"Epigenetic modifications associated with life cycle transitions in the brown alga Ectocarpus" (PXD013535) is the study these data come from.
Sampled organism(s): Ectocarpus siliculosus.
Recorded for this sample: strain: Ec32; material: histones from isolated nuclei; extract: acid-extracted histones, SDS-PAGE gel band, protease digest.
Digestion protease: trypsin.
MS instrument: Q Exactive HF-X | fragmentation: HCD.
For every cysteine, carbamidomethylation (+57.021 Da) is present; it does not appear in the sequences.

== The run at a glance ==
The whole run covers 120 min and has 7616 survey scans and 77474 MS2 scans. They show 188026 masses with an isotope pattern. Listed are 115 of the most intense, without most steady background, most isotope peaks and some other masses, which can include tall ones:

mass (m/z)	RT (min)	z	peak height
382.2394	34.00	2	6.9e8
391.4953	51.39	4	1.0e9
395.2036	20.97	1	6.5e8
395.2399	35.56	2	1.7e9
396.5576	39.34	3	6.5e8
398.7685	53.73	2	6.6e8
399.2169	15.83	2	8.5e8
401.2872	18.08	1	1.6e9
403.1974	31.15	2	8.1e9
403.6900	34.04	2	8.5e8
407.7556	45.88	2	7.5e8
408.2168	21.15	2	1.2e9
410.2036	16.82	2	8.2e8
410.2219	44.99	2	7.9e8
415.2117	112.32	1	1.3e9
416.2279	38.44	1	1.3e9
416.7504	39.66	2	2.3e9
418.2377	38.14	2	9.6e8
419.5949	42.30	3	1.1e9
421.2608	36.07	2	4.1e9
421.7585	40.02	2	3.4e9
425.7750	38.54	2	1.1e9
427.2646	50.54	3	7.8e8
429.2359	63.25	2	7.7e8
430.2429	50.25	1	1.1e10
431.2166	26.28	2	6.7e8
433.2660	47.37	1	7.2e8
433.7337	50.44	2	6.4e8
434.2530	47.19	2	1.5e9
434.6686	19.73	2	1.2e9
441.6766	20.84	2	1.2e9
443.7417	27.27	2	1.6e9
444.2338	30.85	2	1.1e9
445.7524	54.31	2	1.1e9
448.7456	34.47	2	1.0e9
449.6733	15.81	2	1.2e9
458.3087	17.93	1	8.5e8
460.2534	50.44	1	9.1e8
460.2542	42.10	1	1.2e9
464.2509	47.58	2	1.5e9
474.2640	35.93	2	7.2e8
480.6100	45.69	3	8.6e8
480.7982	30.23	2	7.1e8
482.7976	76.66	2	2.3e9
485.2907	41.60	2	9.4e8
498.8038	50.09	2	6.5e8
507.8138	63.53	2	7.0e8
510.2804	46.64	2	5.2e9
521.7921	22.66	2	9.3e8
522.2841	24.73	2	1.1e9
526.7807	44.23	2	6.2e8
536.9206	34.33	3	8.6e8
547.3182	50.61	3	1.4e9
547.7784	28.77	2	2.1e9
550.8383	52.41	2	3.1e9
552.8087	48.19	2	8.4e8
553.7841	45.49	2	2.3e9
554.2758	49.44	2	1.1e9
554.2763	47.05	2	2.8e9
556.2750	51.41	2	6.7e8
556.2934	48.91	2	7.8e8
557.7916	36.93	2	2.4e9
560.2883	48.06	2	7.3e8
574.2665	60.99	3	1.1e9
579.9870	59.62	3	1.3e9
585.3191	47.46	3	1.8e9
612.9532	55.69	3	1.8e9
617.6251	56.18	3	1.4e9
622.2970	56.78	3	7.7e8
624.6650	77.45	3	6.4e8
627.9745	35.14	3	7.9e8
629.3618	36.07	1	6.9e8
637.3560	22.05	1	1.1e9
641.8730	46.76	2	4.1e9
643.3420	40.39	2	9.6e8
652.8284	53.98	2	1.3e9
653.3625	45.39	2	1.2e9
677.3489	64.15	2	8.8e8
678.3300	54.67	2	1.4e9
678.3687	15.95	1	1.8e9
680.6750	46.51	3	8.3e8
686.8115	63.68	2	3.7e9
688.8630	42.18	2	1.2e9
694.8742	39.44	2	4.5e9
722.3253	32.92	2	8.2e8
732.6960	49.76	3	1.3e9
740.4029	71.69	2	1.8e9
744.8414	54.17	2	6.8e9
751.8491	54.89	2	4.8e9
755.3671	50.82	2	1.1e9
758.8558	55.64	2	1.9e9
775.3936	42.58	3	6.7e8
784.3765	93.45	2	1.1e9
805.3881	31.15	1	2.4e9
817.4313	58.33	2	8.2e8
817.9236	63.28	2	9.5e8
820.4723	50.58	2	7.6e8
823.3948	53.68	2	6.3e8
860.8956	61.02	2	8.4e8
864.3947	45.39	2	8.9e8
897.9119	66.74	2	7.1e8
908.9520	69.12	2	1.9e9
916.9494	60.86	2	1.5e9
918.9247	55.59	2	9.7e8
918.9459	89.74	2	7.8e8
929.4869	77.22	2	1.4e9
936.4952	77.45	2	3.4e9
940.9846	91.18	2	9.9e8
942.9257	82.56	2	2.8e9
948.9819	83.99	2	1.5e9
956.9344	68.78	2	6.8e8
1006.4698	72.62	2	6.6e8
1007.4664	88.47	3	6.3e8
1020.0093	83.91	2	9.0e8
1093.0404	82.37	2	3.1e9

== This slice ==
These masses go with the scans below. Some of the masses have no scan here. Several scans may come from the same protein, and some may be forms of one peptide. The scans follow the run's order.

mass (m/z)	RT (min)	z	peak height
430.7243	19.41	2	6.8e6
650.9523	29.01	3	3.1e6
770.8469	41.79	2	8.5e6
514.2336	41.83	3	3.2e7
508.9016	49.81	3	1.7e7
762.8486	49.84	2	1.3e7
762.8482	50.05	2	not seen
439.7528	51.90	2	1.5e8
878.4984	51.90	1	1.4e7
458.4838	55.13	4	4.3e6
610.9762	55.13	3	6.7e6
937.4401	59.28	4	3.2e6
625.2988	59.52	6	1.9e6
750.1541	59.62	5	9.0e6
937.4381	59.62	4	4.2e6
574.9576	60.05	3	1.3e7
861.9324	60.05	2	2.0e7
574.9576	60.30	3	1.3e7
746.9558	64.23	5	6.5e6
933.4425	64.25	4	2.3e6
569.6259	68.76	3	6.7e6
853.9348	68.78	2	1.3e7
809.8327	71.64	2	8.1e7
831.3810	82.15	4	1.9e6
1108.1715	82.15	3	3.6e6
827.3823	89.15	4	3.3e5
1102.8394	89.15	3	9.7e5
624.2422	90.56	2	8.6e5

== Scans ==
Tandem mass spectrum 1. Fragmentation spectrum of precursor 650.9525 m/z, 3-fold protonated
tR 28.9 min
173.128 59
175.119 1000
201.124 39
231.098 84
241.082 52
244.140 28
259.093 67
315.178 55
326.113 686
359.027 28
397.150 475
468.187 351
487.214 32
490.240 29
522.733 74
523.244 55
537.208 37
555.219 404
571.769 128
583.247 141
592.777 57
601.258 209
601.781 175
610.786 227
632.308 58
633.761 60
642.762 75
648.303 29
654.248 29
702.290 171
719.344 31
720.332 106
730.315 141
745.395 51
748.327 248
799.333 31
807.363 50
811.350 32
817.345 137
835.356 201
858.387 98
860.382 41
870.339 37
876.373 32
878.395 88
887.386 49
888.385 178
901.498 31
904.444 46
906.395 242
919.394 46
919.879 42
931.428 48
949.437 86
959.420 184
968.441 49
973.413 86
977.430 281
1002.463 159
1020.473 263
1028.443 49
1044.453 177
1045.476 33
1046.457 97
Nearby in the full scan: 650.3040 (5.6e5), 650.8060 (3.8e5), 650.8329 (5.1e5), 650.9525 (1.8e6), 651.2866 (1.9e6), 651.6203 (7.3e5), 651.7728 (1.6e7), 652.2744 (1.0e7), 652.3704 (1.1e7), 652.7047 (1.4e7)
Peaks accounted for: 173.13 [a2]; 201.12 [b2]; 654.25 [y5-NH3]; 811.35 [y14++]; 887.39 [y16-CH4SO++]; 904.44 [y8-CH4SO]; 919.39 [y16++]; 968.44 [y8]
Interpretation: LSEGENSHEPSIM(+15.99)EM(+15.99)TK, 40% / anything else, 60%

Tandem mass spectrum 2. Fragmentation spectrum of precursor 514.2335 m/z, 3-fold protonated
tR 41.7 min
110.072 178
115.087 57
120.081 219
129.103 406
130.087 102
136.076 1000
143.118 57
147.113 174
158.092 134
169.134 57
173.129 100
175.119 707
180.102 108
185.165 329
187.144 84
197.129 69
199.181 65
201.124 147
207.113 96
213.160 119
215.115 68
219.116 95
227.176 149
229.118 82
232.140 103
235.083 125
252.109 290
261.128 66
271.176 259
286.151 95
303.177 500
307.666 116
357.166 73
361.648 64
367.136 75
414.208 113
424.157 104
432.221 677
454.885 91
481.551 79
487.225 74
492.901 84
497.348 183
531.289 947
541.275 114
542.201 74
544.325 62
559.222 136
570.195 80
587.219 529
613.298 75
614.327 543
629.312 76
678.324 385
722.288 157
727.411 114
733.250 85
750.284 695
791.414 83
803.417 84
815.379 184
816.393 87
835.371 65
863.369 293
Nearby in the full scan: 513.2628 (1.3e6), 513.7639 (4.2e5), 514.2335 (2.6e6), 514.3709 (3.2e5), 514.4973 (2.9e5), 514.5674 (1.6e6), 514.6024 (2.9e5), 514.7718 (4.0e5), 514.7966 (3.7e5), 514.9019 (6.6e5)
Peaks accounted for: 110.07 [immonium H]; 136.08 [immonium Y]; 158.09 [y1-NH3]; 175.12 [y1]; 201.12 [int(VE-CO)]; 215.12 [y2-NH3]; 229.12 [int(VE)]; 232.14 [y2]; 235.08 [b2-NH3]; 252.11 [b2]; 261.13 [int(LM(+15.99))]; 286.15 [y3-NH3]; 303.18 [y3]; 367.14 [b3]; 414.21 [y4-H2O]; 424.16 [b4]; 432.22 [y4]; 492.90 [p-CH4SO+++]; 531.29 [y5]; 559.22 [a5]; 570.20 [b5-NH3]; 587.22 [b5]; 614.33 [y6-CH4SO]; 678.32 [y6]; 722.29 [a6]; 727.41 [y7-CH4SO]; 733.25 [b6-NH3]; 750.28 [b6]; 791.41 [y7]; 835.37 [a7]; 863.37 [b7]
Interpretation: NHDGYYLM(+15.99)VEAGR, 99%

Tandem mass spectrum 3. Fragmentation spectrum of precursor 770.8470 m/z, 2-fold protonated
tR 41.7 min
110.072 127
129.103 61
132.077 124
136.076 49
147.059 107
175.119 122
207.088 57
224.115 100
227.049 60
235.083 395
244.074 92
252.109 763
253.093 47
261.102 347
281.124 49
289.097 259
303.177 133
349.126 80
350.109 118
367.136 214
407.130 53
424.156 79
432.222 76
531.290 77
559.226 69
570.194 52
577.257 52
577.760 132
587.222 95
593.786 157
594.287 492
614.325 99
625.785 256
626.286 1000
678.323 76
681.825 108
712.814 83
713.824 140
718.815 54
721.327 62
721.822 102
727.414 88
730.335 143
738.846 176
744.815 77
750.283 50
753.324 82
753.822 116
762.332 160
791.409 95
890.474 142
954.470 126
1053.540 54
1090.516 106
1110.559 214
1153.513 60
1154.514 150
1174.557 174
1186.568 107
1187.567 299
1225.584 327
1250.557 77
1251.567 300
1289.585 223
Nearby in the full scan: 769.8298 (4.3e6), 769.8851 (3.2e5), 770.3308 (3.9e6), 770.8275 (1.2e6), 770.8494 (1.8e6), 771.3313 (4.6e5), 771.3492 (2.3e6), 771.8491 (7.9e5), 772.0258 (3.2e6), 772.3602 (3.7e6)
Same neutral mass as scan 2, at another charge and at about the same time. Recurring here: that scan's b5, b6, y1, y3, y4, y5, y6 and y7.
Peaks accounted for: 110.07 [immonium H]; 136.08 [immonium Y]; 175.12 [y1]; 224.12 [a2]; 235.08 [b2-NH3]; 252.11 [b2]; 303.18 [y3]; 349.13 [b3-H2O]; 350.11 [b3-NH3]; 367.14 [b3]; 407.13 [b4-NH3]; 424.16 [b4]; 432.22 [y4]; 531.29 [y5]; 559.23 [a5]; 570.19 [b5-NH3]; 587.22 [b5]; 614.33 [y6-CH4SO]; 678.32 [y6]; 681.83 [y12-CH4SO++]; 713.82 [y12++]; 727.41 [y7-CH4SO]; 738.85 [p-CH4SO++]; 750.28 [b6]; 762.33 [p-NH3++]; 791.41 [y7]; 890.47 [y8-CH4SO]; 954.47 [y8]; 1053.54 [y9-CH4SO]; 1110.56 [y10-CH4SO]; 1174.56 [y10]; 1225.58 [y11-CH4SO]; 1289.59 [y11]
Interpretation: NHDGYYLM(+15.99)VEAGR, 99%

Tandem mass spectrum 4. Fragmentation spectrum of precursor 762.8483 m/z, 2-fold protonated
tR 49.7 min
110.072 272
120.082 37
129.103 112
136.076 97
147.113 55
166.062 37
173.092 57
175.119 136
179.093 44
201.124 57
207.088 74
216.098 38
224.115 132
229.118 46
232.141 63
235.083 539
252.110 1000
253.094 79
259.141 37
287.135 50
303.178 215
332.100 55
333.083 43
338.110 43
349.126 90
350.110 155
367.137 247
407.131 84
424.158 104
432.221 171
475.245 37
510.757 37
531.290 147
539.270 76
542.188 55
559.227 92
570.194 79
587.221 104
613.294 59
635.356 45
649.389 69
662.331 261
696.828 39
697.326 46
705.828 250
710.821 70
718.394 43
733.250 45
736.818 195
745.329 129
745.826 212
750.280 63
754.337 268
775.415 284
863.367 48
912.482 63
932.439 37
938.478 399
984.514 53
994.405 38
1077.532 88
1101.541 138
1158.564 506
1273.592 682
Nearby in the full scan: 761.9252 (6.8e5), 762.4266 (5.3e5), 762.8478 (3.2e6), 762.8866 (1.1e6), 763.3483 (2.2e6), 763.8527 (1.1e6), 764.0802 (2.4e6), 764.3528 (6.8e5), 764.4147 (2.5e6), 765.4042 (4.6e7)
Against scan 2, this peptide measures about 16.00 Da lighter. Recurring here: scan 2's b5, b6, b7, y1, y2, y3, y4 and y5. Shifted by that mass: that scan's y6 to 662.33, y7 to 775.42.
Peaks accounted for: 110.07 [immonium H]; 136.08 [immonium Y]; 175.12 [y1]; 201.12 [int(VE-CO)]; 224.12 [a2]; 229.12 [int(VE)]; 232.14 [y2]; 235.08 [b2-NH3]; 252.11 [b2]; 253.09 [int(HD)]; 303.18 [y3]; 349.13 [b3-H2O]; 350.11 [b3-NH3]; 367.14 [b3]; 407.13 [b4-NH3]; 424.16 [b4]; 432.22 [y4]; 531.29 [y5]; 559.23 [a5]; 570.19 [b5-NH3]; 587.22 [b5]; 662.33 [y6]; 696.83 [y12-H2O++]; 697.33 [y12-H2O++ M+1]; 705.83 [y12++]; 750.28 [b6]; 754.34 [p-NH3++]; 775.42 [y7]; 863.37 [b7]; 938.48 [y8]; 994.41 [b8]; 1101.54 [y9]; 1158.56 [y10]; 1273.59 [y11]
Interpretation: NHDGYYLMVEAGR, 99%

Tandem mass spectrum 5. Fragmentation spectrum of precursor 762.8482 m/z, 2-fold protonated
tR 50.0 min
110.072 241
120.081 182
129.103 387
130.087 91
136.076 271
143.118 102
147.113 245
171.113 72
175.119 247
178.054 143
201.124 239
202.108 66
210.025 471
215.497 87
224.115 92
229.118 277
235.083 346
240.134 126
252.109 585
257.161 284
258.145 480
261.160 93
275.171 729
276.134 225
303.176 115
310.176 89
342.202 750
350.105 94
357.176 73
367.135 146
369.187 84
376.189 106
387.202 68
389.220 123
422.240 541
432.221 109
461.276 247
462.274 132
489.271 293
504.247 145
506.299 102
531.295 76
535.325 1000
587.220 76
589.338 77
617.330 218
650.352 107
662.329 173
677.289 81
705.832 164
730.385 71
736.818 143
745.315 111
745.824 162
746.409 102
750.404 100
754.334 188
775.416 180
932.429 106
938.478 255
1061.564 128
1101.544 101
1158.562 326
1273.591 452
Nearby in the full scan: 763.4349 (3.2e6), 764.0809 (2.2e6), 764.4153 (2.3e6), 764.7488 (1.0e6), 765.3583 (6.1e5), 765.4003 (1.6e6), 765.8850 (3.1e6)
The same precursor as scan 4 and at about the same time. The peaks in common include that scan's y5, y6, y7, y8, y9, y10, y11 and y12++.
Peaks accounted for: 110.07 [immonium H]; 136.08 [immonium Y]; 175.12 [y1]; 224.12 [a2]; 235.08 [b2-NH3]; 252.11 [b2]; 303.18 [y3]; 350.11 [b3-NH3]; 357.18 [int(VEAG)]; 367.14 [b3]; 432.22 [y4]; 531.30 [y5]; 587.22 [b5]; 662.33 [y6]; 705.83 [y12++]; 754.33 [p-NH3++]; 775.42 [y7]; 938.48 [y8]; 1101.54 [y9]; 1158.56 [y10]; 1273.59 [y11]
Interpretation: NHDGYYLMVEAGR, 99%

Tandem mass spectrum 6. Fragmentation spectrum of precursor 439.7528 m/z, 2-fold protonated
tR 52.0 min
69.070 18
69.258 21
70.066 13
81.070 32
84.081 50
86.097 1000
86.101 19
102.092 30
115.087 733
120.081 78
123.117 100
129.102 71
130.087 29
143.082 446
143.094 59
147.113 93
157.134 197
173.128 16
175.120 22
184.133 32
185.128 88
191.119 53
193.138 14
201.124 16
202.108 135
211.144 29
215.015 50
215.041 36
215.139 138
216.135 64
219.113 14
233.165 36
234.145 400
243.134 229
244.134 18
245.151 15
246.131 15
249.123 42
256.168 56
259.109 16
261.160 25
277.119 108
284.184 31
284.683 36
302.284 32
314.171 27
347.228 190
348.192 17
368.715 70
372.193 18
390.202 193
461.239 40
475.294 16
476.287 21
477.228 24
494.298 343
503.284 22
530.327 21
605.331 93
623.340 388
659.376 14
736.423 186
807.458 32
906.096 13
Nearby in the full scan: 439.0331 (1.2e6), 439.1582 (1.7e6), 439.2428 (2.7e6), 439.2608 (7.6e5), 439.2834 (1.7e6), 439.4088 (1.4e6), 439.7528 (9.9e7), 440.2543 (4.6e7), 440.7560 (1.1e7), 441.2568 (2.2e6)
Peaks accounted for: 84.08 [immonium K-NH3]; 86.10 [immonium L/I]; 115.09 [a2]; 120.08 [immonium F]; 129.10 [y1-H2O]; 130.09 [y1-NH3]; 143.08 [b2]; 147.11 [y1]; 157.13 [int(AI-CO)]; 173.13 [int(LS-CO)]; 185.13 [int(AI)]; 201.12 [int(LS)]; 215.14 [int(IE-CO)]; 216.14 [y2-H2O]; 233.17 [int(FL-CO)]; 234.15 [y2]; 243.13 [int(IE)]; 249.12 [int(EF-CO)]; 256.17 [b3]; 259.11 [int(EF-H2O)]; 261.16 [int(FL)]; 277.12 [int(EF)]; 314.17 [int(AIE)]; 347.23 [y3]; 348.19 [int(FLS)]; 368.72 [y6++]; 372.19 [int(IEF-H2O)]; 390.20 [int(IEF)]; 461.24 [int(AIEF)]; 476.29 [y4-H2O]; 494.30 [y4]; 503.28 [int(IEFL)]; 605.33 [y5-H2O]; 623.34 [y5]; 736.42 [y6]; 807.46 [y7]
Interpretation: AAIEFLSK, 99%

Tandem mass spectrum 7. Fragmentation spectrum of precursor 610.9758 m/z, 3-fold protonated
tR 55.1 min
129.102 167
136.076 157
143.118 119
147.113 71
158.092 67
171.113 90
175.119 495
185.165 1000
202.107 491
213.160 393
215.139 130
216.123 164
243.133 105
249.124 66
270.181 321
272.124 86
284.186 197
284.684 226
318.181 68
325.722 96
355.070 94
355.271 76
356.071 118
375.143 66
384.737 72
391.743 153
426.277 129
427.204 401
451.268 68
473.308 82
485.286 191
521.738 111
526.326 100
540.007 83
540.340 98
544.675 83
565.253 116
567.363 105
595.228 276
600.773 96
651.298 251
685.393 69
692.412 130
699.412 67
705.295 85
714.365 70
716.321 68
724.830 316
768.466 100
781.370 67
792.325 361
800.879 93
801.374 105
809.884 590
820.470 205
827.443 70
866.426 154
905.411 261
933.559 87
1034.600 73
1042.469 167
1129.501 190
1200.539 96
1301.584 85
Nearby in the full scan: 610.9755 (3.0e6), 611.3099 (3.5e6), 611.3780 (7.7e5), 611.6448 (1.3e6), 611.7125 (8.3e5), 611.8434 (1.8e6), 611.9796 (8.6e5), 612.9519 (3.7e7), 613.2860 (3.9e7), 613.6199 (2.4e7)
Peaks accounted for: 136.08 [immonium Y]; 143.12 [int(LG-CO)]; 158.09 [y1-NH3]; 171.11 [int(LG)]; 175.12 [y1]; 185.17 [a2]; 213.16 [b2]; 249.12 [int(FT)]; 270.18 [b3]; 318.18 [int(GLF)]; 427.20 [y3]; 521.74 [y8++]; 565.25 [y9++]; 600.77 [y10++]; 651.30 [y11++]; 705.30 [y5]; 716.32 [y12-NH3++]; 724.83 [y12++]; 781.37 [y13++]; 792.33 [y6]; 800.88 [y14-H2O++]; 801.37 [y14-NH3++]; 809.88 [y14++]; 866.43 [y15++]; 905.41 [y7]; 1042.47 [y8]; 1129.50 [y9]; 1200.54 [y10]; 1301.58 [y11]
Interpretation: VLGLFTASHLSYDHDR, 99%
Probably mixed in: TSTLQQLYIR (2+), giving 451.27 [y3]; 692.41 [y5]; 820.47 [y6]; 1034.60 [y8]

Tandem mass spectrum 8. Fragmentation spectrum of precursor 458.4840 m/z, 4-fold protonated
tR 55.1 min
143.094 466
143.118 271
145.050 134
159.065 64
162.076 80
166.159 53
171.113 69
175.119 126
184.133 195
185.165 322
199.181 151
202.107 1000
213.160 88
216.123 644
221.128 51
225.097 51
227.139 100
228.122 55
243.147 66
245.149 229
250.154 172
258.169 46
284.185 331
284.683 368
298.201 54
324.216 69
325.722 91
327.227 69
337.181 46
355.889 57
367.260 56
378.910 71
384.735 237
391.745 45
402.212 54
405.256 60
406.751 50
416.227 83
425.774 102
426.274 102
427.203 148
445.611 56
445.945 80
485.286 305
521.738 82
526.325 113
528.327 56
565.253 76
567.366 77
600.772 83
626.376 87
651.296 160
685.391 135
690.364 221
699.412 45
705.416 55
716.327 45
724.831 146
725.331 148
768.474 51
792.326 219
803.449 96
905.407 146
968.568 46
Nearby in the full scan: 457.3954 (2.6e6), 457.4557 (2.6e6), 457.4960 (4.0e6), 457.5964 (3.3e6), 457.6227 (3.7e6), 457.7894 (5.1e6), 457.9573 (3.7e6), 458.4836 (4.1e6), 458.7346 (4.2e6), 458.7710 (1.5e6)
Same neutral mass as scan 7, at another charge and at about the same time. Recurring here: scan 7's y3, y6, y7, y8++, y9++, y10++, y11++ and y12++.
Peaks accounted for: 175.12 [y1]; 185.17 [a2]; 213.16 [b2]; 427.20 [y3]; 521.74 [y8++]; 565.25 [y9++]; 600.77 [y10++]; 651.30 [y11++]; 724.83 [y12++]; 725.33 [y12++ M+1]; 792.33 [y6]; 905.41 [y7]
Interpretation: VLGLFTASHLSYDHDR, 99%

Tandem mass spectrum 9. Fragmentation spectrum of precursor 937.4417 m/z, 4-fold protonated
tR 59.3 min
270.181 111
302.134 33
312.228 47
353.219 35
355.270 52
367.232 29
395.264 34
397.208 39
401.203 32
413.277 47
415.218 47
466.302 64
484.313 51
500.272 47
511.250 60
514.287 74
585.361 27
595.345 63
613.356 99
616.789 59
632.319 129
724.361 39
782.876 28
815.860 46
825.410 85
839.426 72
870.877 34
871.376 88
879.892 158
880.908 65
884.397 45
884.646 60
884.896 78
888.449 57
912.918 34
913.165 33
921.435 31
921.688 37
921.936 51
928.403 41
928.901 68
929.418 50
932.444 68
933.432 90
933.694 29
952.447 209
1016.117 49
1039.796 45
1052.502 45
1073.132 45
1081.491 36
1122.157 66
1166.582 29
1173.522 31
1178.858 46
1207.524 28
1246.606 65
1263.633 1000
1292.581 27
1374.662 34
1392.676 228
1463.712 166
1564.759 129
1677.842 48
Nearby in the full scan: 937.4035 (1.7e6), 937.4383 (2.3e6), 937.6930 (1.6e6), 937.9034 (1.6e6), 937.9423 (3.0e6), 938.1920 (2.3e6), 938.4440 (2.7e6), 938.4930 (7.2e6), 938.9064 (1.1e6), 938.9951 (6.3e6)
Peaks accounted for: 270.18 [b3]; 884.40 [y31++++]; 884.65 [y31++++ M+1]; 884.90 [y31++++ M+2]; 888.45 [y8-CH4SO]; 921.44 [p-CH4SO++++]; 921.69 [p-CH4SO++++ M+1]; 921.94 [p-CH4SO++++ M+2]; 932.44 [b25+++]; 952.45 [y8]; 1073.13 [y28+++]; 1081.49 [y9]; 1122.16 [y29+++]; 1178.86 [y31+++]
Interpretation: VLGLFTASHLSYDHDRLSEGENSHEPSIM(+15.99)EMTK, 35% / VLGLFTASHLSYDHDRLSEGENSHEPSIMEM(+15.99)TK, 25% / anything else, 40%

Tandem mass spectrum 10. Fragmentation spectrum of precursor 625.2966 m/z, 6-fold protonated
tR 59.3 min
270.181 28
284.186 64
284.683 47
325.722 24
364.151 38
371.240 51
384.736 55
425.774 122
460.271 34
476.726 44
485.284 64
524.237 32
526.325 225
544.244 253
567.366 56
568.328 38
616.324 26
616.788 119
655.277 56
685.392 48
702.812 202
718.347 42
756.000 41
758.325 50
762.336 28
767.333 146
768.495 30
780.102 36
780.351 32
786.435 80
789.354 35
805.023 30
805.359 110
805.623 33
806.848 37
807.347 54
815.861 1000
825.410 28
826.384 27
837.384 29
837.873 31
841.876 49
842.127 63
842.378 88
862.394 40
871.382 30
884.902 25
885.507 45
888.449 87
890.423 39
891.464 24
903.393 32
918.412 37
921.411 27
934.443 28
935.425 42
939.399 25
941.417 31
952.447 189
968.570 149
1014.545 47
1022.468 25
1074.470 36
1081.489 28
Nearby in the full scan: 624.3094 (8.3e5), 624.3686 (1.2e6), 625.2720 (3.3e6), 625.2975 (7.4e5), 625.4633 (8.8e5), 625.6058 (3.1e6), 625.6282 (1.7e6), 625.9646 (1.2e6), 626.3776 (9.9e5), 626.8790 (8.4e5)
Peaks accounted for: 270.18 [b3]; 476.73 [y8++]; 524.24 [y4]; 655.28 [y5]; 837.38 [y7-H2O]; 888.45 [y8-CH4SO]; 903.39 [y23+++]; 934.44 [y8-H2O]; 935.43 [y8-NH3]; 952.45 [y8]; 1081.49 [y9]
Interpretation: VLGLFTASHLSYDHDRLSEGENSHEPSIMEM(+15.99)TK, 55% / VLGLFTASHLSYDHDRLSEGENSHEPSIM(+15.99)EMTK, 5% / anything else, 40%

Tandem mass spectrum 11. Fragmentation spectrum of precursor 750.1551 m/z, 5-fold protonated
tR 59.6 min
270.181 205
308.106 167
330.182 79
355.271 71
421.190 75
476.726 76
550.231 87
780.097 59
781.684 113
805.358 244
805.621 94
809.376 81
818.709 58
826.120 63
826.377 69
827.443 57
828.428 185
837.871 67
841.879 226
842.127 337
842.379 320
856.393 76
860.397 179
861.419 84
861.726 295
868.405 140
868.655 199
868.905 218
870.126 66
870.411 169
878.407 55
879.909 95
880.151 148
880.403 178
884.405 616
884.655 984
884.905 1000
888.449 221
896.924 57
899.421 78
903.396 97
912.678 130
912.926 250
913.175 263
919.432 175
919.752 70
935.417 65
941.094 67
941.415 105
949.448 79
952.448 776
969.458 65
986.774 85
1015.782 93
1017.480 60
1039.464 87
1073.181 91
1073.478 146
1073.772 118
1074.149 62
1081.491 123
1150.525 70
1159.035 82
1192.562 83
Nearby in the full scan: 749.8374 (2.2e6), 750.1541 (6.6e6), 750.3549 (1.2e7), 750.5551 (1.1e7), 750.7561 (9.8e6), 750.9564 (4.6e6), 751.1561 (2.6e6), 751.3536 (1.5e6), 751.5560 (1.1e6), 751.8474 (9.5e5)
Peaks accounted for: 270.18 [b3]; 476.73 [y8++]; 781.68 [y20+++]; 888.45 [y8-CH4SO]; 903.40 [y23+++]; 935.42 [y8-NH3]; 941.09 [y24+++]; 952.45 [y8]; 986.77 [y25+++]; 1015.78 [y26+++]; 1039.46 [y27+++]; 1081.49 [y9]
Interpretation: VLGLFTASHLSYDHDRLSEGENSHEPSIM(+15.99)EMTK, 50% / VLGLFTASHLSYDHDRLSEGENSHEPSIMEM(+15.99)TK, 35%

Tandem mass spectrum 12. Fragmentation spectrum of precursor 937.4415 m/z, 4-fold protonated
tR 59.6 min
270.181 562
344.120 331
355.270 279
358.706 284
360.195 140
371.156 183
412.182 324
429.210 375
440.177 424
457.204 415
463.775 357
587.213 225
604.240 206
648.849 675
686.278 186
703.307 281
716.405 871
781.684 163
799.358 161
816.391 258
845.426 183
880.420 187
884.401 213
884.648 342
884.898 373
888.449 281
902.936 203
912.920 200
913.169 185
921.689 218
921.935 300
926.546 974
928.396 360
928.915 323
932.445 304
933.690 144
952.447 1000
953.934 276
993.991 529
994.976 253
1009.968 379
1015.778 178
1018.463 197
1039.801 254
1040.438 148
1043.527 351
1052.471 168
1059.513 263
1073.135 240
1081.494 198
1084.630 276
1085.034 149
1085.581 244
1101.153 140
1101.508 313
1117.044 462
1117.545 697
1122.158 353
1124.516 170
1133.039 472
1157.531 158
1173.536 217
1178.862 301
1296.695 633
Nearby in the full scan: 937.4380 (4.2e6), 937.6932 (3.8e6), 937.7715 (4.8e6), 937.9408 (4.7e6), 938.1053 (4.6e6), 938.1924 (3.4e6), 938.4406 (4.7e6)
Peaks accounted for: 270.18 [b3]; 781.68 [y20+++]; 884.40 [y31++++]; 884.65 [y31++++ M+1]; 884.90 [y31++++ M+2]; 888.45 [y8-CH4SO]; 932.45 [b25+++]; 952.45 [y8]; 1015.78 [y26+++]; 1073.14 [y28+++]; 1081.49 [y9]; 1122.16 [y29+++]; 1178.86 [y31+++]
Interpretation: VLGLFTASHLSYDHDRLSEGENSHEPSIM(+15.99)EMTK, 50% / VLGLFTASHLSYDHDRLSEGENSHEPSIMEM(+15.99)TK, 35%

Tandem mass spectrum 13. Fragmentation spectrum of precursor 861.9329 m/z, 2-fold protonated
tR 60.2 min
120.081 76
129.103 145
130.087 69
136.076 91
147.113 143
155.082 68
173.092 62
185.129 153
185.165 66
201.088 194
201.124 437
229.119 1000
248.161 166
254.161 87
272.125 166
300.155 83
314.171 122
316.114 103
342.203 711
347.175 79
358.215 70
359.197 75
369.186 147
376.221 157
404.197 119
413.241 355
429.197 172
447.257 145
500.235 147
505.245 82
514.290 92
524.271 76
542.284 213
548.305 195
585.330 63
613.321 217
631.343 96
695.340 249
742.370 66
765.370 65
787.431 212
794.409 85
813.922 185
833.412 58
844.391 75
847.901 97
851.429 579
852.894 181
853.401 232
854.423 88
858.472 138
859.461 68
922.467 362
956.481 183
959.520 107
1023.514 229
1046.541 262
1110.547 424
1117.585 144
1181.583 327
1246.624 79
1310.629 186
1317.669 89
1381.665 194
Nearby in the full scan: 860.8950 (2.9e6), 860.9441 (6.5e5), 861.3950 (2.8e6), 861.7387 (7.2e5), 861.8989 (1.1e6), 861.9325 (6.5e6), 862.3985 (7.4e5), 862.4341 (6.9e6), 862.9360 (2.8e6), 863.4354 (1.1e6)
Peaks accounted for: 129.10 [y1-H2O]; 130.09 [y1-NH3]; 147.11 [y1]; 155.08 [int(TA-H2O)]; 173.09 [int(TA)]; 185.13 [int(IA)]; 201.09 [int(AE)]; 201.12 [a2]; 229.12 [b2]; 248.16 [y2]; 272.13 [int(AEA)]; 314.17 [int(IAE)]; 342.20 [b3]; 359.20 [y3-NH3]; 376.22 [y3]; 413.24 [b4]; 447.26 [y4]; 514.29 [a5]; 524.27 [b5-H2O]; 542.28 [b5]; 548.31 [y5]; 613.32 [b6]; 631.34 [y6-CH4SO]; 695.34 [y6]; 787.43 [y8-CH4SO]; 794.41 [y7]; 833.41 [y8-H2O]; 851.43 [y8]; 854.42 [b9-H2O]; 858.47 [y9-CH4SO]; 922.47 [y9]; 959.52 [y10-CH4SO]; 1023.51 [y10]; 1110.55 [y11]; 1117.59 [y12-CH4SO]; 1181.58 [y12]; 1246.62 [y13-CH4SO]; 1310.63 [y13]; 1317.67 [y14-CH4SO]; 1381.67 [y14]
Interpretation: DLIAEASTAGVM(+15.99)TAQTK, 99%

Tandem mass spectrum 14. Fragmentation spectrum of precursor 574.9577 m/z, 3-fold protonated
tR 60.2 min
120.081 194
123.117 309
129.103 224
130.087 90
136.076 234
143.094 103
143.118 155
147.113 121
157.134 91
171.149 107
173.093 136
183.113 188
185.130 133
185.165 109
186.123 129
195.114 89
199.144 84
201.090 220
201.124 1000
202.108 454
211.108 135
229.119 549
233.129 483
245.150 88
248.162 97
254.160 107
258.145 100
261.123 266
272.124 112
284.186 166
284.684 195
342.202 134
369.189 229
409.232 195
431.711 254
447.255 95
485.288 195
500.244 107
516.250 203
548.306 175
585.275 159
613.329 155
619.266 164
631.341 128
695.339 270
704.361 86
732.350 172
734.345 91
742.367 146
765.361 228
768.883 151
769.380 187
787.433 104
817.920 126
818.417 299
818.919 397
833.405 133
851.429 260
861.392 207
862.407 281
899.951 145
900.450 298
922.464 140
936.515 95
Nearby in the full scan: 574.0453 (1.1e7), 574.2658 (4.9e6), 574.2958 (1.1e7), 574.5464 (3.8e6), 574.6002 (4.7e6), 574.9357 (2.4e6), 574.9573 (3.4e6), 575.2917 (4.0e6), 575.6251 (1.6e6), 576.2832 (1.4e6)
Same neutral mass as scan 13, at another charge and at about the same time. Shared peaks include scan 13's b3, y1, y2, y4, y5, y6, y8 and y9.
Peaks accounted for: 129.10 [y1-H2O]; 130.09 [y1-NH3]; 147.11 [y1]; 201.12 [a2]; 211.11 [b2-H2O]; 229.12 [b2]; 248.16 [y2]; 272.12 [int(AEA)]; 342.20 [b3]; 447.26 [y4]; 548.31 [y5]; 631.34 [y6-CH4SO]; 695.34 [y6]; 787.43 [y8-CH4SO]; 851.43 [y8]; 922.46 [y9]
Interpretation: DLIAEASTAGVM(+15.99)TAQTK, 99%

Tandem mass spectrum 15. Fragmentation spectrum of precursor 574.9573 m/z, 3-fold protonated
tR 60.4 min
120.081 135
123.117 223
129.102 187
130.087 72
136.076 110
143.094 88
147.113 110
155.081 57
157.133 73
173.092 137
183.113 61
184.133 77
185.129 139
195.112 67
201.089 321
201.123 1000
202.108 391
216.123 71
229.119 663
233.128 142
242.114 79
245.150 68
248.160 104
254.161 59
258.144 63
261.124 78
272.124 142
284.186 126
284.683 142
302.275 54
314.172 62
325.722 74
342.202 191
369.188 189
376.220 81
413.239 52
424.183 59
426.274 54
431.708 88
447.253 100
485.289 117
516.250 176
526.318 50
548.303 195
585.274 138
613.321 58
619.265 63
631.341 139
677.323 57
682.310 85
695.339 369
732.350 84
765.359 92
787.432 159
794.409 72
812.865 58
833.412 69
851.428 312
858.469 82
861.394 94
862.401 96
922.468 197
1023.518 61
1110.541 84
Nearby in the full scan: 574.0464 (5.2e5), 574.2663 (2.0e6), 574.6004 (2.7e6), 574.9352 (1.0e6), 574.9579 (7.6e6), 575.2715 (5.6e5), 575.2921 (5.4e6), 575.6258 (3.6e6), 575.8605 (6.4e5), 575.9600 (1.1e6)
The same neutral mass as scan 13, in a different charge state and at about the same time. The peaks in common include that scan's y4, y5, y6, y7, y8, y9, y10 and y11.
Peaks accounted for: 129.10 [y1-H2O]; 130.09 [y1-NH3]; 147.11 [y1]; 155.08 [int(TA-H2O)]; 157.13 [int(IA-CO)]; 173.09 [int(TA)]; 185.13 [int(IA)]; 201.09 [int(AE)]; 201.12 [a2]; 229.12 [b2]; 248.16 [y2]; 272.12 [int(AEA)]; 314.17 [int(IAE)]; 342.20 [b3]; 376.22 [y3]; 413.24 [b4]; 447.25 [y4]; 548.30 [y5]; 613.32 [b6]; 631.34 [y6-CH4SO]; 677.32 [y6-H2O]; 695.34 [y6]; 787.43 [y8-CH4SO]; 794.41 [y7]; 833.41 [y8-H2O]; 851.43 [y8]; 858.47 [y9-CH4SO]; 922.47 [y9]; 1023.52 [y10]; 1110.54 [y11]
Interpretation: DLIAEASTAGVM(+15.99)TAQTK, 99%

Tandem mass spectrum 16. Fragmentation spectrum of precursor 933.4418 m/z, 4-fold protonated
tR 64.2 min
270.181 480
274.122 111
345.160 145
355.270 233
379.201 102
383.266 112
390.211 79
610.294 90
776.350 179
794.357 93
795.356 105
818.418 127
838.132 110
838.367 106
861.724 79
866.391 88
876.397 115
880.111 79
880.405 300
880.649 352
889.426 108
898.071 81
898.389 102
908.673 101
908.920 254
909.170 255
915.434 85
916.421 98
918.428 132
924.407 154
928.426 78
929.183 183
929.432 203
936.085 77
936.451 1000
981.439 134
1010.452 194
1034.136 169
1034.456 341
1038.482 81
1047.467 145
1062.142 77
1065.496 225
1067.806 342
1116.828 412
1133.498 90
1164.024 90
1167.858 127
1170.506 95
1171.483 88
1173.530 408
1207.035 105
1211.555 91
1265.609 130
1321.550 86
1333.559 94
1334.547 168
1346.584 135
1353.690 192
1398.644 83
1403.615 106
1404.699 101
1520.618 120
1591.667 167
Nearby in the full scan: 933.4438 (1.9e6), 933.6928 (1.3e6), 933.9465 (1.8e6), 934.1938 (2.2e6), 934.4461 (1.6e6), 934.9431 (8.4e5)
Peaks accounted for: 270.18 [b3]; 355.27 [a4]; 379.20 [y3]; 383.27 [b4]; 776.35 [y20+++]; 795.36 [y14++]; 880.41 [y31++++]; 880.65 [y31++++ M+1]; 889.43 [b24+++]; 908.67 [y32++++]; 908.92 [y32++++ M+1]; 909.17 [y32++++ M+2]; 929.18 [p-NH3++++]; 929.43 [p-NH3++++ M+1]; 936.45 [y8]; 981.44 [y25+++]; 1010.45 [y26+++]; 1034.14 [y27+++]; 1065.50 [y9]; 1067.81 [y28+++]; 1116.83 [y29+++]; 1164.02 [y20++]; 1173.53 [y31+++]; 1346.58 [y23++]; 1403.62 [y12]
Interpretation: VLGLFTASHLSYDHDRLSEGENSHEPSIMEMTK, 90%

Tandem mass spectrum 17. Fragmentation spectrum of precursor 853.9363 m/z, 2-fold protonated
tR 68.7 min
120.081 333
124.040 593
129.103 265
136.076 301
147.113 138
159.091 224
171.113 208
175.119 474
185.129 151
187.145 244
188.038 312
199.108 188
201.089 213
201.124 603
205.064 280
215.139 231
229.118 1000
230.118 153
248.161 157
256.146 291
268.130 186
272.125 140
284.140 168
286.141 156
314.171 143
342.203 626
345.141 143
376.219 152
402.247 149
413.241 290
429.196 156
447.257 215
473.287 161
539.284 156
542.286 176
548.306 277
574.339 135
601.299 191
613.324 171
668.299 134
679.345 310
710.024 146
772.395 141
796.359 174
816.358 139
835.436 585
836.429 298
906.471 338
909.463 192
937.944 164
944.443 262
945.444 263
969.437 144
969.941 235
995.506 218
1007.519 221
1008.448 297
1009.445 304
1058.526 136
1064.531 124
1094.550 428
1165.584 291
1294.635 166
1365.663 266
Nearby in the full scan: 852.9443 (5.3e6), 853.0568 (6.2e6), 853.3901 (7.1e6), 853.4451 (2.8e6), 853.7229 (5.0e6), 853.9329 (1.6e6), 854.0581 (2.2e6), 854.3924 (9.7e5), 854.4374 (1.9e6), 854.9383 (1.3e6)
Relative to scan 15, this peptide measures about 15.99 Da lighter. Shared peaks include scan 15's b3, b4, b6, y1, y2, y3, y4 and y5. Moved by the same mass: scan 15's y6 to 679.35, y8 to 835.44, y9 to 906.47, y10 to 1007.52, y11 to 1094.55.
Peaks accounted for: 129.10 [y1-H2O]; 147.11 [y1]; 201.12 [a2]; 229.12 [b2]; 248.16 [y2]; 272.13 [int(AEA)]; 314.17 [int(IAE)]; 342.20 [b3]; 376.22 [y3]; 413.24 [b4]; 447.26 [y4]; 542.29 [b5]; 548.31 [y5]; 613.32 [b6]; 679.35 [y6]; 835.44 [y8]; 906.47 [y9]; 1007.52 [y10]; 1094.55 [y11]; 1165.58 [y12]; 1294.64 [y13]; 1365.66 [y14]
Interpretation: DLIAEASTAGVMTAQTK, 99%

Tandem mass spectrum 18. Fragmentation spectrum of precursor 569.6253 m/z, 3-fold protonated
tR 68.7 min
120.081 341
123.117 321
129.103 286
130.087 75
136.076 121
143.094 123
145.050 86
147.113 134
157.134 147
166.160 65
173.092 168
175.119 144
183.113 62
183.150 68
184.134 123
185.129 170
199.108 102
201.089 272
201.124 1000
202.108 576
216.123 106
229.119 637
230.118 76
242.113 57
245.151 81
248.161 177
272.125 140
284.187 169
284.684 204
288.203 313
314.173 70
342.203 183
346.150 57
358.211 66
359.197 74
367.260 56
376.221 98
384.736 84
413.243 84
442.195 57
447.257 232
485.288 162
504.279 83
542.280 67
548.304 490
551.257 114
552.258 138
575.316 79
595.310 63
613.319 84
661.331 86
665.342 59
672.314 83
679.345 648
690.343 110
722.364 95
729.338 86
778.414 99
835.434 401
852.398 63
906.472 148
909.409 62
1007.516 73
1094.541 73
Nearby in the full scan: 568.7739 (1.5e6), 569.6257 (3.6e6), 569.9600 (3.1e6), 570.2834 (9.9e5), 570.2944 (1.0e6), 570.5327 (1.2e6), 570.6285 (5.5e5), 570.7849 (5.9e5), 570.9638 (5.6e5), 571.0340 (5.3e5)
Same neutral mass as scan 17, at another charge and at about the same time. Recurring here: scan 17's y2, y3, y4, y5, y6, y8, y9 and y10.
Peaks accounted for: 129.10 [y1-H2O]; 130.09 [y1-NH3]; 147.11 [y1]; 157.13 [int(IA-CO)]; 173.09 [int(TA)]; 185.13 [int(IA)]; 201.09 [int(AE)]; 201.12 [a2]; 229.12 [b2]; 248.16 [y2]; 272.13 [int(AEA)]; 314.17 [int(IAE)]; 342.20 [b3]; 358.21 [y3-H2O]; 359.20 [y3-NH3]; 376.22 [y3]; 413.24 [b4]; 447.26 [y4]; 542.28 [b5]; 548.30 [y5]; 595.31 [b6-H2O]; 613.32 [b6]; 661.33 [y6-H2O]; 679.35 [y6]; 778.41 [y7]; 835.43 [y8]; 906.47 [y9]; 1007.52 [y10]
Interpretation: DLIAEASTAGVMTAQTK, 99%

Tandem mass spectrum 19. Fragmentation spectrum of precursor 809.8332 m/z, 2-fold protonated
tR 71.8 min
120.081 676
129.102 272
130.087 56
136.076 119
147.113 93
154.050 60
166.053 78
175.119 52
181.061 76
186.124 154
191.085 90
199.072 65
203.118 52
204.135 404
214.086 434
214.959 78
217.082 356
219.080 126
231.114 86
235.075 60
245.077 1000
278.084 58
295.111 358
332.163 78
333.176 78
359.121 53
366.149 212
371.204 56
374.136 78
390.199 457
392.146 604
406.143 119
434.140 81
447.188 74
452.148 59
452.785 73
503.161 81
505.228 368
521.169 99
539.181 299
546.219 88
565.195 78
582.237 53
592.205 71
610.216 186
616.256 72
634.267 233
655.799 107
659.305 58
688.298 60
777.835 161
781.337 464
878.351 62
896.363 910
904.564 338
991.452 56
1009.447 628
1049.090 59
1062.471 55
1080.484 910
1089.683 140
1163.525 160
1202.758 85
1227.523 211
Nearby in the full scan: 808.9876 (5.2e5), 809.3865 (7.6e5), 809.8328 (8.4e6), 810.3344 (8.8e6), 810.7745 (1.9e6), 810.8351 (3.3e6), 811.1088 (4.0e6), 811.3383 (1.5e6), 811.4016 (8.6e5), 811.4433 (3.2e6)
Peaks accounted for: 120.08 [immonium F]; 129.10 [y1-H2O]; 130.09 [y1-NH3]; 147.11 [y1]; 186.12 [y2-H2O]; 191.09 [int(M(+15.99)A-CO)]; 204.14 [y2]; 217.08 [a2]; 219.08 [int(M(+15.99)A)]; 245.08 [b2]; 295.11 [int(FM(+15.99))]; 332.16 [int(M(+15.99)AL)]; 333.18 [y3]; 359.12 [int(DGEG)]; 366.15 [int(FM(+15.99)A)]; 374.14 [b3-H2O]; 390.20 [y4]; 392.15 [b3]; 447.19 [int(M(+15.99)ALD)]; 505.23 [y5]; 521.17 [b4-H2O]; 539.18 [b4]; 546.22 [b5-CH4SO]; 592.21 [b5-H2O]; 610.22 [b5]; 616.26 [y6-H2O]; 634.27 [y6]; 659.31 [b6-CH4SO]; 777.84 [p-CH4SO++]; 781.34 [y7]; 878.35 [y8-H2O]; 896.36 [y8]; 1009.45 [y9]; 1062.47 [y10-H2O]; 1080.48 [y10]; 1163.53 [y11-CH4SO]; 1227.52 [y11]
Interpretation: DEFM(+15.99)ALDFEDGEGK, 99%
Probably mixed in: VSM(+15.99)YNDEIFIIGKPPILLHSK (3+), giving 371.20 [y3]; 904.56 [y8]; 1089.68 [y10]; 1202.76 [y11]

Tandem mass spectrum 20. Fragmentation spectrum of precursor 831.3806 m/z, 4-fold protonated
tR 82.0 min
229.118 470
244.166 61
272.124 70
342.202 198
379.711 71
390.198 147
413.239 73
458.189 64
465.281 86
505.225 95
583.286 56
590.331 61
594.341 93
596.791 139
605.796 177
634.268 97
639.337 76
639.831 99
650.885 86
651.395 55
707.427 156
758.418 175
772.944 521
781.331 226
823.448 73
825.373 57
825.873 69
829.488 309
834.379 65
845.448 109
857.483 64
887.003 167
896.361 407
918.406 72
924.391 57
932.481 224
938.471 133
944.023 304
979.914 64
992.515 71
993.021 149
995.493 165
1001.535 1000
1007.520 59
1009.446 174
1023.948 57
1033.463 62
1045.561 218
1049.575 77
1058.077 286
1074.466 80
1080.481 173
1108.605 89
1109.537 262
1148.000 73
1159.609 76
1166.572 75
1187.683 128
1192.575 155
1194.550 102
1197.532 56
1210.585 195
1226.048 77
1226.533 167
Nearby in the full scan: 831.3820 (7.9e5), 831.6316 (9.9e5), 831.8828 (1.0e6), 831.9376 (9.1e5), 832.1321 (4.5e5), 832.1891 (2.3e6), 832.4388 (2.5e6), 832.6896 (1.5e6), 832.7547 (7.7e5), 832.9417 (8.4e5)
Against scan 13, this peptide measures about 1599.64 Da heavier. Shared peaks include scan 13's b2, b3 and b4.
Peaks accounted for: 229.12 [b2]; 272.12 [int(AEA)]; 342.20 [b3]; 390.20 [y4]; 413.24 [b4]; 505.23 [y5]; 634.27 [y6]; 781.33 [y7]; 896.36 [y8]; 979.91 [y17-NH3++]; 1009.45 [y9]; 1023.95 [y18++]; 1074.47 [y19++]; 1080.48 [y10]; 1148.00 [y20++]; 1197.53 [y21++]; 1226.05 [y22++]
Interpretation: DLIAEASTAGVM(+15.99)TAQTKDEFM(+15.99)ALDFEDGEGK, 99%

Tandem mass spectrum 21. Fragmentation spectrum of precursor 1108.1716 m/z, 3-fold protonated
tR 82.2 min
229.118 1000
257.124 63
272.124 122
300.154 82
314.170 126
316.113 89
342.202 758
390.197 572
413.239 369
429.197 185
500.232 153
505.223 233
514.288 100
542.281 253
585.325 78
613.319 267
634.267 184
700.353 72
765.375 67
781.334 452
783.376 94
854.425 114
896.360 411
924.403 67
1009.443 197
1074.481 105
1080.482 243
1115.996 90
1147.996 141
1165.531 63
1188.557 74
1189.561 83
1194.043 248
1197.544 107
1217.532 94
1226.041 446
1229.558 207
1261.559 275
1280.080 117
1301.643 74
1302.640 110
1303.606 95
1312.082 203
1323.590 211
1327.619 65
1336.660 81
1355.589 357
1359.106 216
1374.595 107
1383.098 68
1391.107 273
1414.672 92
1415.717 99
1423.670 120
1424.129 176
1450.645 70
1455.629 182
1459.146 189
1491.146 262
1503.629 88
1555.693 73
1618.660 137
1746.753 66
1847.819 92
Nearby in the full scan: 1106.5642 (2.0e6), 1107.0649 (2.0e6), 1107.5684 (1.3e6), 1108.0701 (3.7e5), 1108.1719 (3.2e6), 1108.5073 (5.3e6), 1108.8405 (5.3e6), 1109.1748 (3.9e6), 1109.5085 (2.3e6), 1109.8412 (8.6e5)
Same neutral mass as scan 20, in a different charge state and at about the same time. Shared peaks include that scan's y7, y8, y9, y10, y19++, y20++, y21++ and y22++.
Peaks accounted for: 229.12 [b2]; 272.12 [int(AEA)]; 300.15 [int(ALD)]; 314.17 [int(IAE)]; 342.20 [b3]; 390.20 [y4]; 413.24 [b4]; 505.22 [y5]; 514.29 [a5]; 542.28 [b5]; 585.33 [a6]; 613.32 [b6]; 634.27 [y6]; 700.35 [b7]; 781.33 [y7]; 783.38 [b8-H2O]; 854.43 [b9-H2O]; 896.36 [y8]; 924.40 [y16++]; 1009.44 [y9]; 1074.48 [y19++]; 1080.48 [y10]; 1116.00 [y20-CH4SO++]; 1148.00 [y20++]; 1165.53 [y21-CH4SO++]; 1194.04 [y22-CH4SO++]; 1197.54 [y21++]; 1217.53 [y22-NH3++]; 1226.04 [y22++]; 1229.56 [y23-CH4SO++]; 1261.56 [y23++]; 1280.08 [y24-CH4SO++]; 1312.08 [y24++]; 1323.59 [y25-CH4SO++]; 1355.59 [y25++]; 1359.11 [y26-CH4SO++]; 1374.60 [y12]; 1391.11 [y26++]; 1455.63 [y27++]; 1459.15 [y28-CH4SO++]; 1491.15 [y28++]; 1503.63 [y13]; 1618.66 [y14]; 1746.75 [y15]; 1847.82 [y16]
Interpretation: DLIAEASTAGVM(+15.99)TAQTKDEFM(+15.99)ALDFEDGEGK, 99%

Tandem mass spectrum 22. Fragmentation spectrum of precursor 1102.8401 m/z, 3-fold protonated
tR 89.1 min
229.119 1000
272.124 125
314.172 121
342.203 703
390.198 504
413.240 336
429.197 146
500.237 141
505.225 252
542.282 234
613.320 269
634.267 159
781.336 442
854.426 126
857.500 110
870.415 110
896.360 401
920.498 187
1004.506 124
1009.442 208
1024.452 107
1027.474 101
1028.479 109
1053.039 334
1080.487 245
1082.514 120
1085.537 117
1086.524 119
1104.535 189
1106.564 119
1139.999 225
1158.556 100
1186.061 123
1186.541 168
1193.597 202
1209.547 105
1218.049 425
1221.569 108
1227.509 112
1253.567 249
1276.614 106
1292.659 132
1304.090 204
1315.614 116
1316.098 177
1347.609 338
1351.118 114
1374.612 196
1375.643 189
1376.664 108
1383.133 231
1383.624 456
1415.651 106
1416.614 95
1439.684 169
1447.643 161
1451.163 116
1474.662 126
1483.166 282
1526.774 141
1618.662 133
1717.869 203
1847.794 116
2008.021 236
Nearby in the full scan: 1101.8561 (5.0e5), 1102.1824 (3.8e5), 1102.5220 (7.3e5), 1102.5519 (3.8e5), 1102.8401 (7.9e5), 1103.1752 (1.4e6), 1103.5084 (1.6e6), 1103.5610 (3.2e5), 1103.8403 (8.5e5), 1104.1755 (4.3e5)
Relative to scan 21, the neutral mass is about 15.99 Da lighter. Shared peaks include scan 21's y6, y7, y8, y9, y10, y12, y14 and y16. Moved by the same mass, divided by the ion's charge: that scan's y20++ to 1140.00, y22++ to 1218.05, y23++ to 1253.57, y24++ to 1304.09, y25++ to 1347.61.
Peaks accounted for: 229.12 [b2]; 272.12 [int(AEA)]; 314.17 [int(IAE)]; 342.20 [b3]; 390.20 [y4]; 413.24 [b4]; 505.23 [y5]; 542.28 [b5]; 613.32 [b6]; 634.27 [y6]; 781.34 [y7]; 854.43 [b9-H2O]; 896.36 [y8]; 1009.44 [y9]; 1080.49 [y10]; 1140.00 [y20++]; 1209.55 [y22-NH3++]; 1218.05 [y22++]; 1221.57 [y23-CH4SO++]; 1227.51 [y11]; 1253.57 [y23++]; 1304.09 [y24++]; 1347.61 [y25++]; 1351.12 [y26-CH4SO++]; 1374.61 [y12]; 1383.13 [y26++]; 1383.62 [y26++ M+1]; 1415.65 [y27-CH4SO++]; 1447.64 [y27++]; 1451.16 [y28-CH4SO++]; 1474.66 [y28-NH3++]; 1483.17 [y28++]; 1618.66 [y14]; 1847.79 [y16]
Interpretation: DLIAEASTAGVMTAQTKDEFM(+15.99)ALDFEDGEGK, 99%

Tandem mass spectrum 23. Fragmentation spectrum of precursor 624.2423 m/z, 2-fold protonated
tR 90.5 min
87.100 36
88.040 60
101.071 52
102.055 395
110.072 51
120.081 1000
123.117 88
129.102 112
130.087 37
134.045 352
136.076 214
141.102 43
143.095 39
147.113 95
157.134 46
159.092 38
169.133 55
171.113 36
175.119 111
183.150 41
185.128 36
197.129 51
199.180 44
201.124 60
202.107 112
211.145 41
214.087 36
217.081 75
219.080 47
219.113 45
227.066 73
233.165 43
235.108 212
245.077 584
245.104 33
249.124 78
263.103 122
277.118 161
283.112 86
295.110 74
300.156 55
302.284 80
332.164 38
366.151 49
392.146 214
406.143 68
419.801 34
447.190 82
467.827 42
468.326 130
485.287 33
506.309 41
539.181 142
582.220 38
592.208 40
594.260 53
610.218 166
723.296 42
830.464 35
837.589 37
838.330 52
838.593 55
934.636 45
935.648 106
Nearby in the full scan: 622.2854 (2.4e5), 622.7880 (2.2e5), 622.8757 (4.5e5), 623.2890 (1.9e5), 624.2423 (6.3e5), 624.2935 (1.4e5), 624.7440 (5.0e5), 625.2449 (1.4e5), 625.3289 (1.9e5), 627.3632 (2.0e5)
Relative to scan 19, the neutral mass is about 371.18 Da lighter. Shared peaks include that scan's b2, b3, b4 and b5. Shifted by that mass: scan 19's y5 to 134.05 (y1 here).
Peaks accounted for: 88.04 [a1]; 102.06 [immonium E]; 120.08 [immonium F]; 134.05 [y1]; 157.13 [int(AL-CO)]; 185.13 [int(AL)]; 217.08 [a2]; 219.08 [int(M(+15.99)A)]; 227.07 [b2-H2O]; 235.11 [int(DF-CO)]; 245.08 [b2]; 249.12 [int(EF-CO)]; 263.10 [int(DF)]; 277.12 [int(EF)]; 295.11 [int(FM(+15.99))]; 300.16 [int(ALD)]; 332.16 [int(M(+15.99)AL)]; 366.15 [int(FM(+15.99)A)]; 392.15 [b3]; 447.19 [int(M(+15.99)ALD)]; 539.18 [b4]; 582.22 [a5]; 592.21 [b5-H2O]; 610.22 [b5]; 723.30 [b6]; 838.33 [b7]
Interpretation: DEFM(+15.99)ALDFED, 99%

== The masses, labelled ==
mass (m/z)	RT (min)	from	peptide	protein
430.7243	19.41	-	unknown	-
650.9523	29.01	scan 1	LSEGENSHEPSIM(+15.99)EM(+15.99)TK (only a guess)	alkaline phosphatase (D7FQ12), if the peptide is right
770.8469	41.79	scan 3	NHDGYYLM(+15.99)VEAGR	alkaline phosphatase (D7FQ12)
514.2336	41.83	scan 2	NHDGYYLM(+15.99)VEAGR	alkaline phosphatase (D7FQ12)
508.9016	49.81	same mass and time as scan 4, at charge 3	NHDGYYLMVEAGR	alkaline phosphatase (D7FQ12)
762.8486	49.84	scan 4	NHDGYYLMVEAGR	alkaline phosphatase (D7FQ12)
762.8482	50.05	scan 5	NHDGYYLMVEAGR	alkaline phosphatase (D7FQ12)
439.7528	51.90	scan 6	AAIEFLSK	alkaline phosphatase (D7FQ12)
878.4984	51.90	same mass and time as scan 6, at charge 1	AAIEFLSK	alkaline phosphatase (D7FQ12)
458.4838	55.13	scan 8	VLGLFTASHLSYDHDR	alkaline phosphatase (D7FQ12)
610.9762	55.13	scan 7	VLGLFTASHLSYDHDR	alkaline phosphatase (D7FQ12)
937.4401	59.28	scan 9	VLGLFTASHLSYDHDRLSEGENSHEPSIM(+15.99)EMTK (only a guess)	alkaline phosphatase (D7FQ12), if the peptide is right
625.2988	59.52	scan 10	VLGLFTASHLSYDHDRLSEGENSHEPSIMEM(+15.99)TK (uncertain)	alkaline phosphatase (D7FQ12), if the peptide is right
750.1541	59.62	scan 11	VLGLFTASHLSYDHDRLSEGENSHEPSIM(+15.99)EMTK (site uncertain)	alkaline phosphatase (D7FQ12)
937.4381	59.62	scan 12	VLGLFTASHLSYDHDRLSEGENSHEPSIM(+15.99)EMTK (site uncertain)	alkaline phosphatase (D7FQ12)
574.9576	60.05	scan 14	DLIAEASTAGVM(+15.99)TAQTK	alkaline phosphatase (D7FQ12)
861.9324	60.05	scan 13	DLIAEASTAGVM(+15.99)TAQTK	alkaline phosphatase (D7FQ12)
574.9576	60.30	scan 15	DLIAEASTAGVM(+15.99)TAQTK	alkaline phosphatase (D7FQ12)
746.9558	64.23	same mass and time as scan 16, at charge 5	VLGLFTASHLSYDHDRLSEGENSHEPSIMEMTK	alkaline phosphatase (D7FQ12)
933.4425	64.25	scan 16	VLGLFTASHLSYDHDRLSEGENSHEPSIMEMTK	alkaline phosphatase (D7FQ12)
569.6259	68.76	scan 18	DLIAEASTAGVMTAQTK	alkaline phosphatase (D7FQ12)
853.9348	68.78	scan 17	DLIAEASTAGVMTAQTK	alkaline phosphatase (D7FQ12)
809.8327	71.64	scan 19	DEFM(+15.99)ALDFEDGEGK	alkaline phosphatase (D7FQ12)
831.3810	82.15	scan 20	DLIAEASTAGVM(+15.99)TAQTKDEFM(+15.99)ALDFEDGEGK	alkaline phosphatase (D7FQ12)
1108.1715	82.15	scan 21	DLIAEASTAGVM(+15.99)TAQTKDEFM(+15.99)ALDFEDGEGK	alkaline phosphatase (D7FQ12)
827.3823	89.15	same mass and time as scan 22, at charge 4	DLIAEASTAGVMTAQTKDEFM(+15.99)ALDFEDGEGK	alkaline phosphatase (D7FQ12)
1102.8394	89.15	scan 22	DLIAEASTAGVMTAQTKDEFM(+15.99)ALDFEDGEGK	alkaline phosphatase (D7FQ12)
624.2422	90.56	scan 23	DEFM(+15.99)ALDFED	alkaline phosphatase (D7FQ12)

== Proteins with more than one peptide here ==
- Scans 2, 3, 4, 5, 6, 7, 8, 11, 12, 13, 14, 15, 16, 17, 18, 19, 20, 21, 22 and 23: 8 peptides of alkaline phosphatase (Esi_0002_0097, D7FQ12). These scans cover residues 241-325 of its 511 residues. Scans 1, 9 and 10 may belong here too.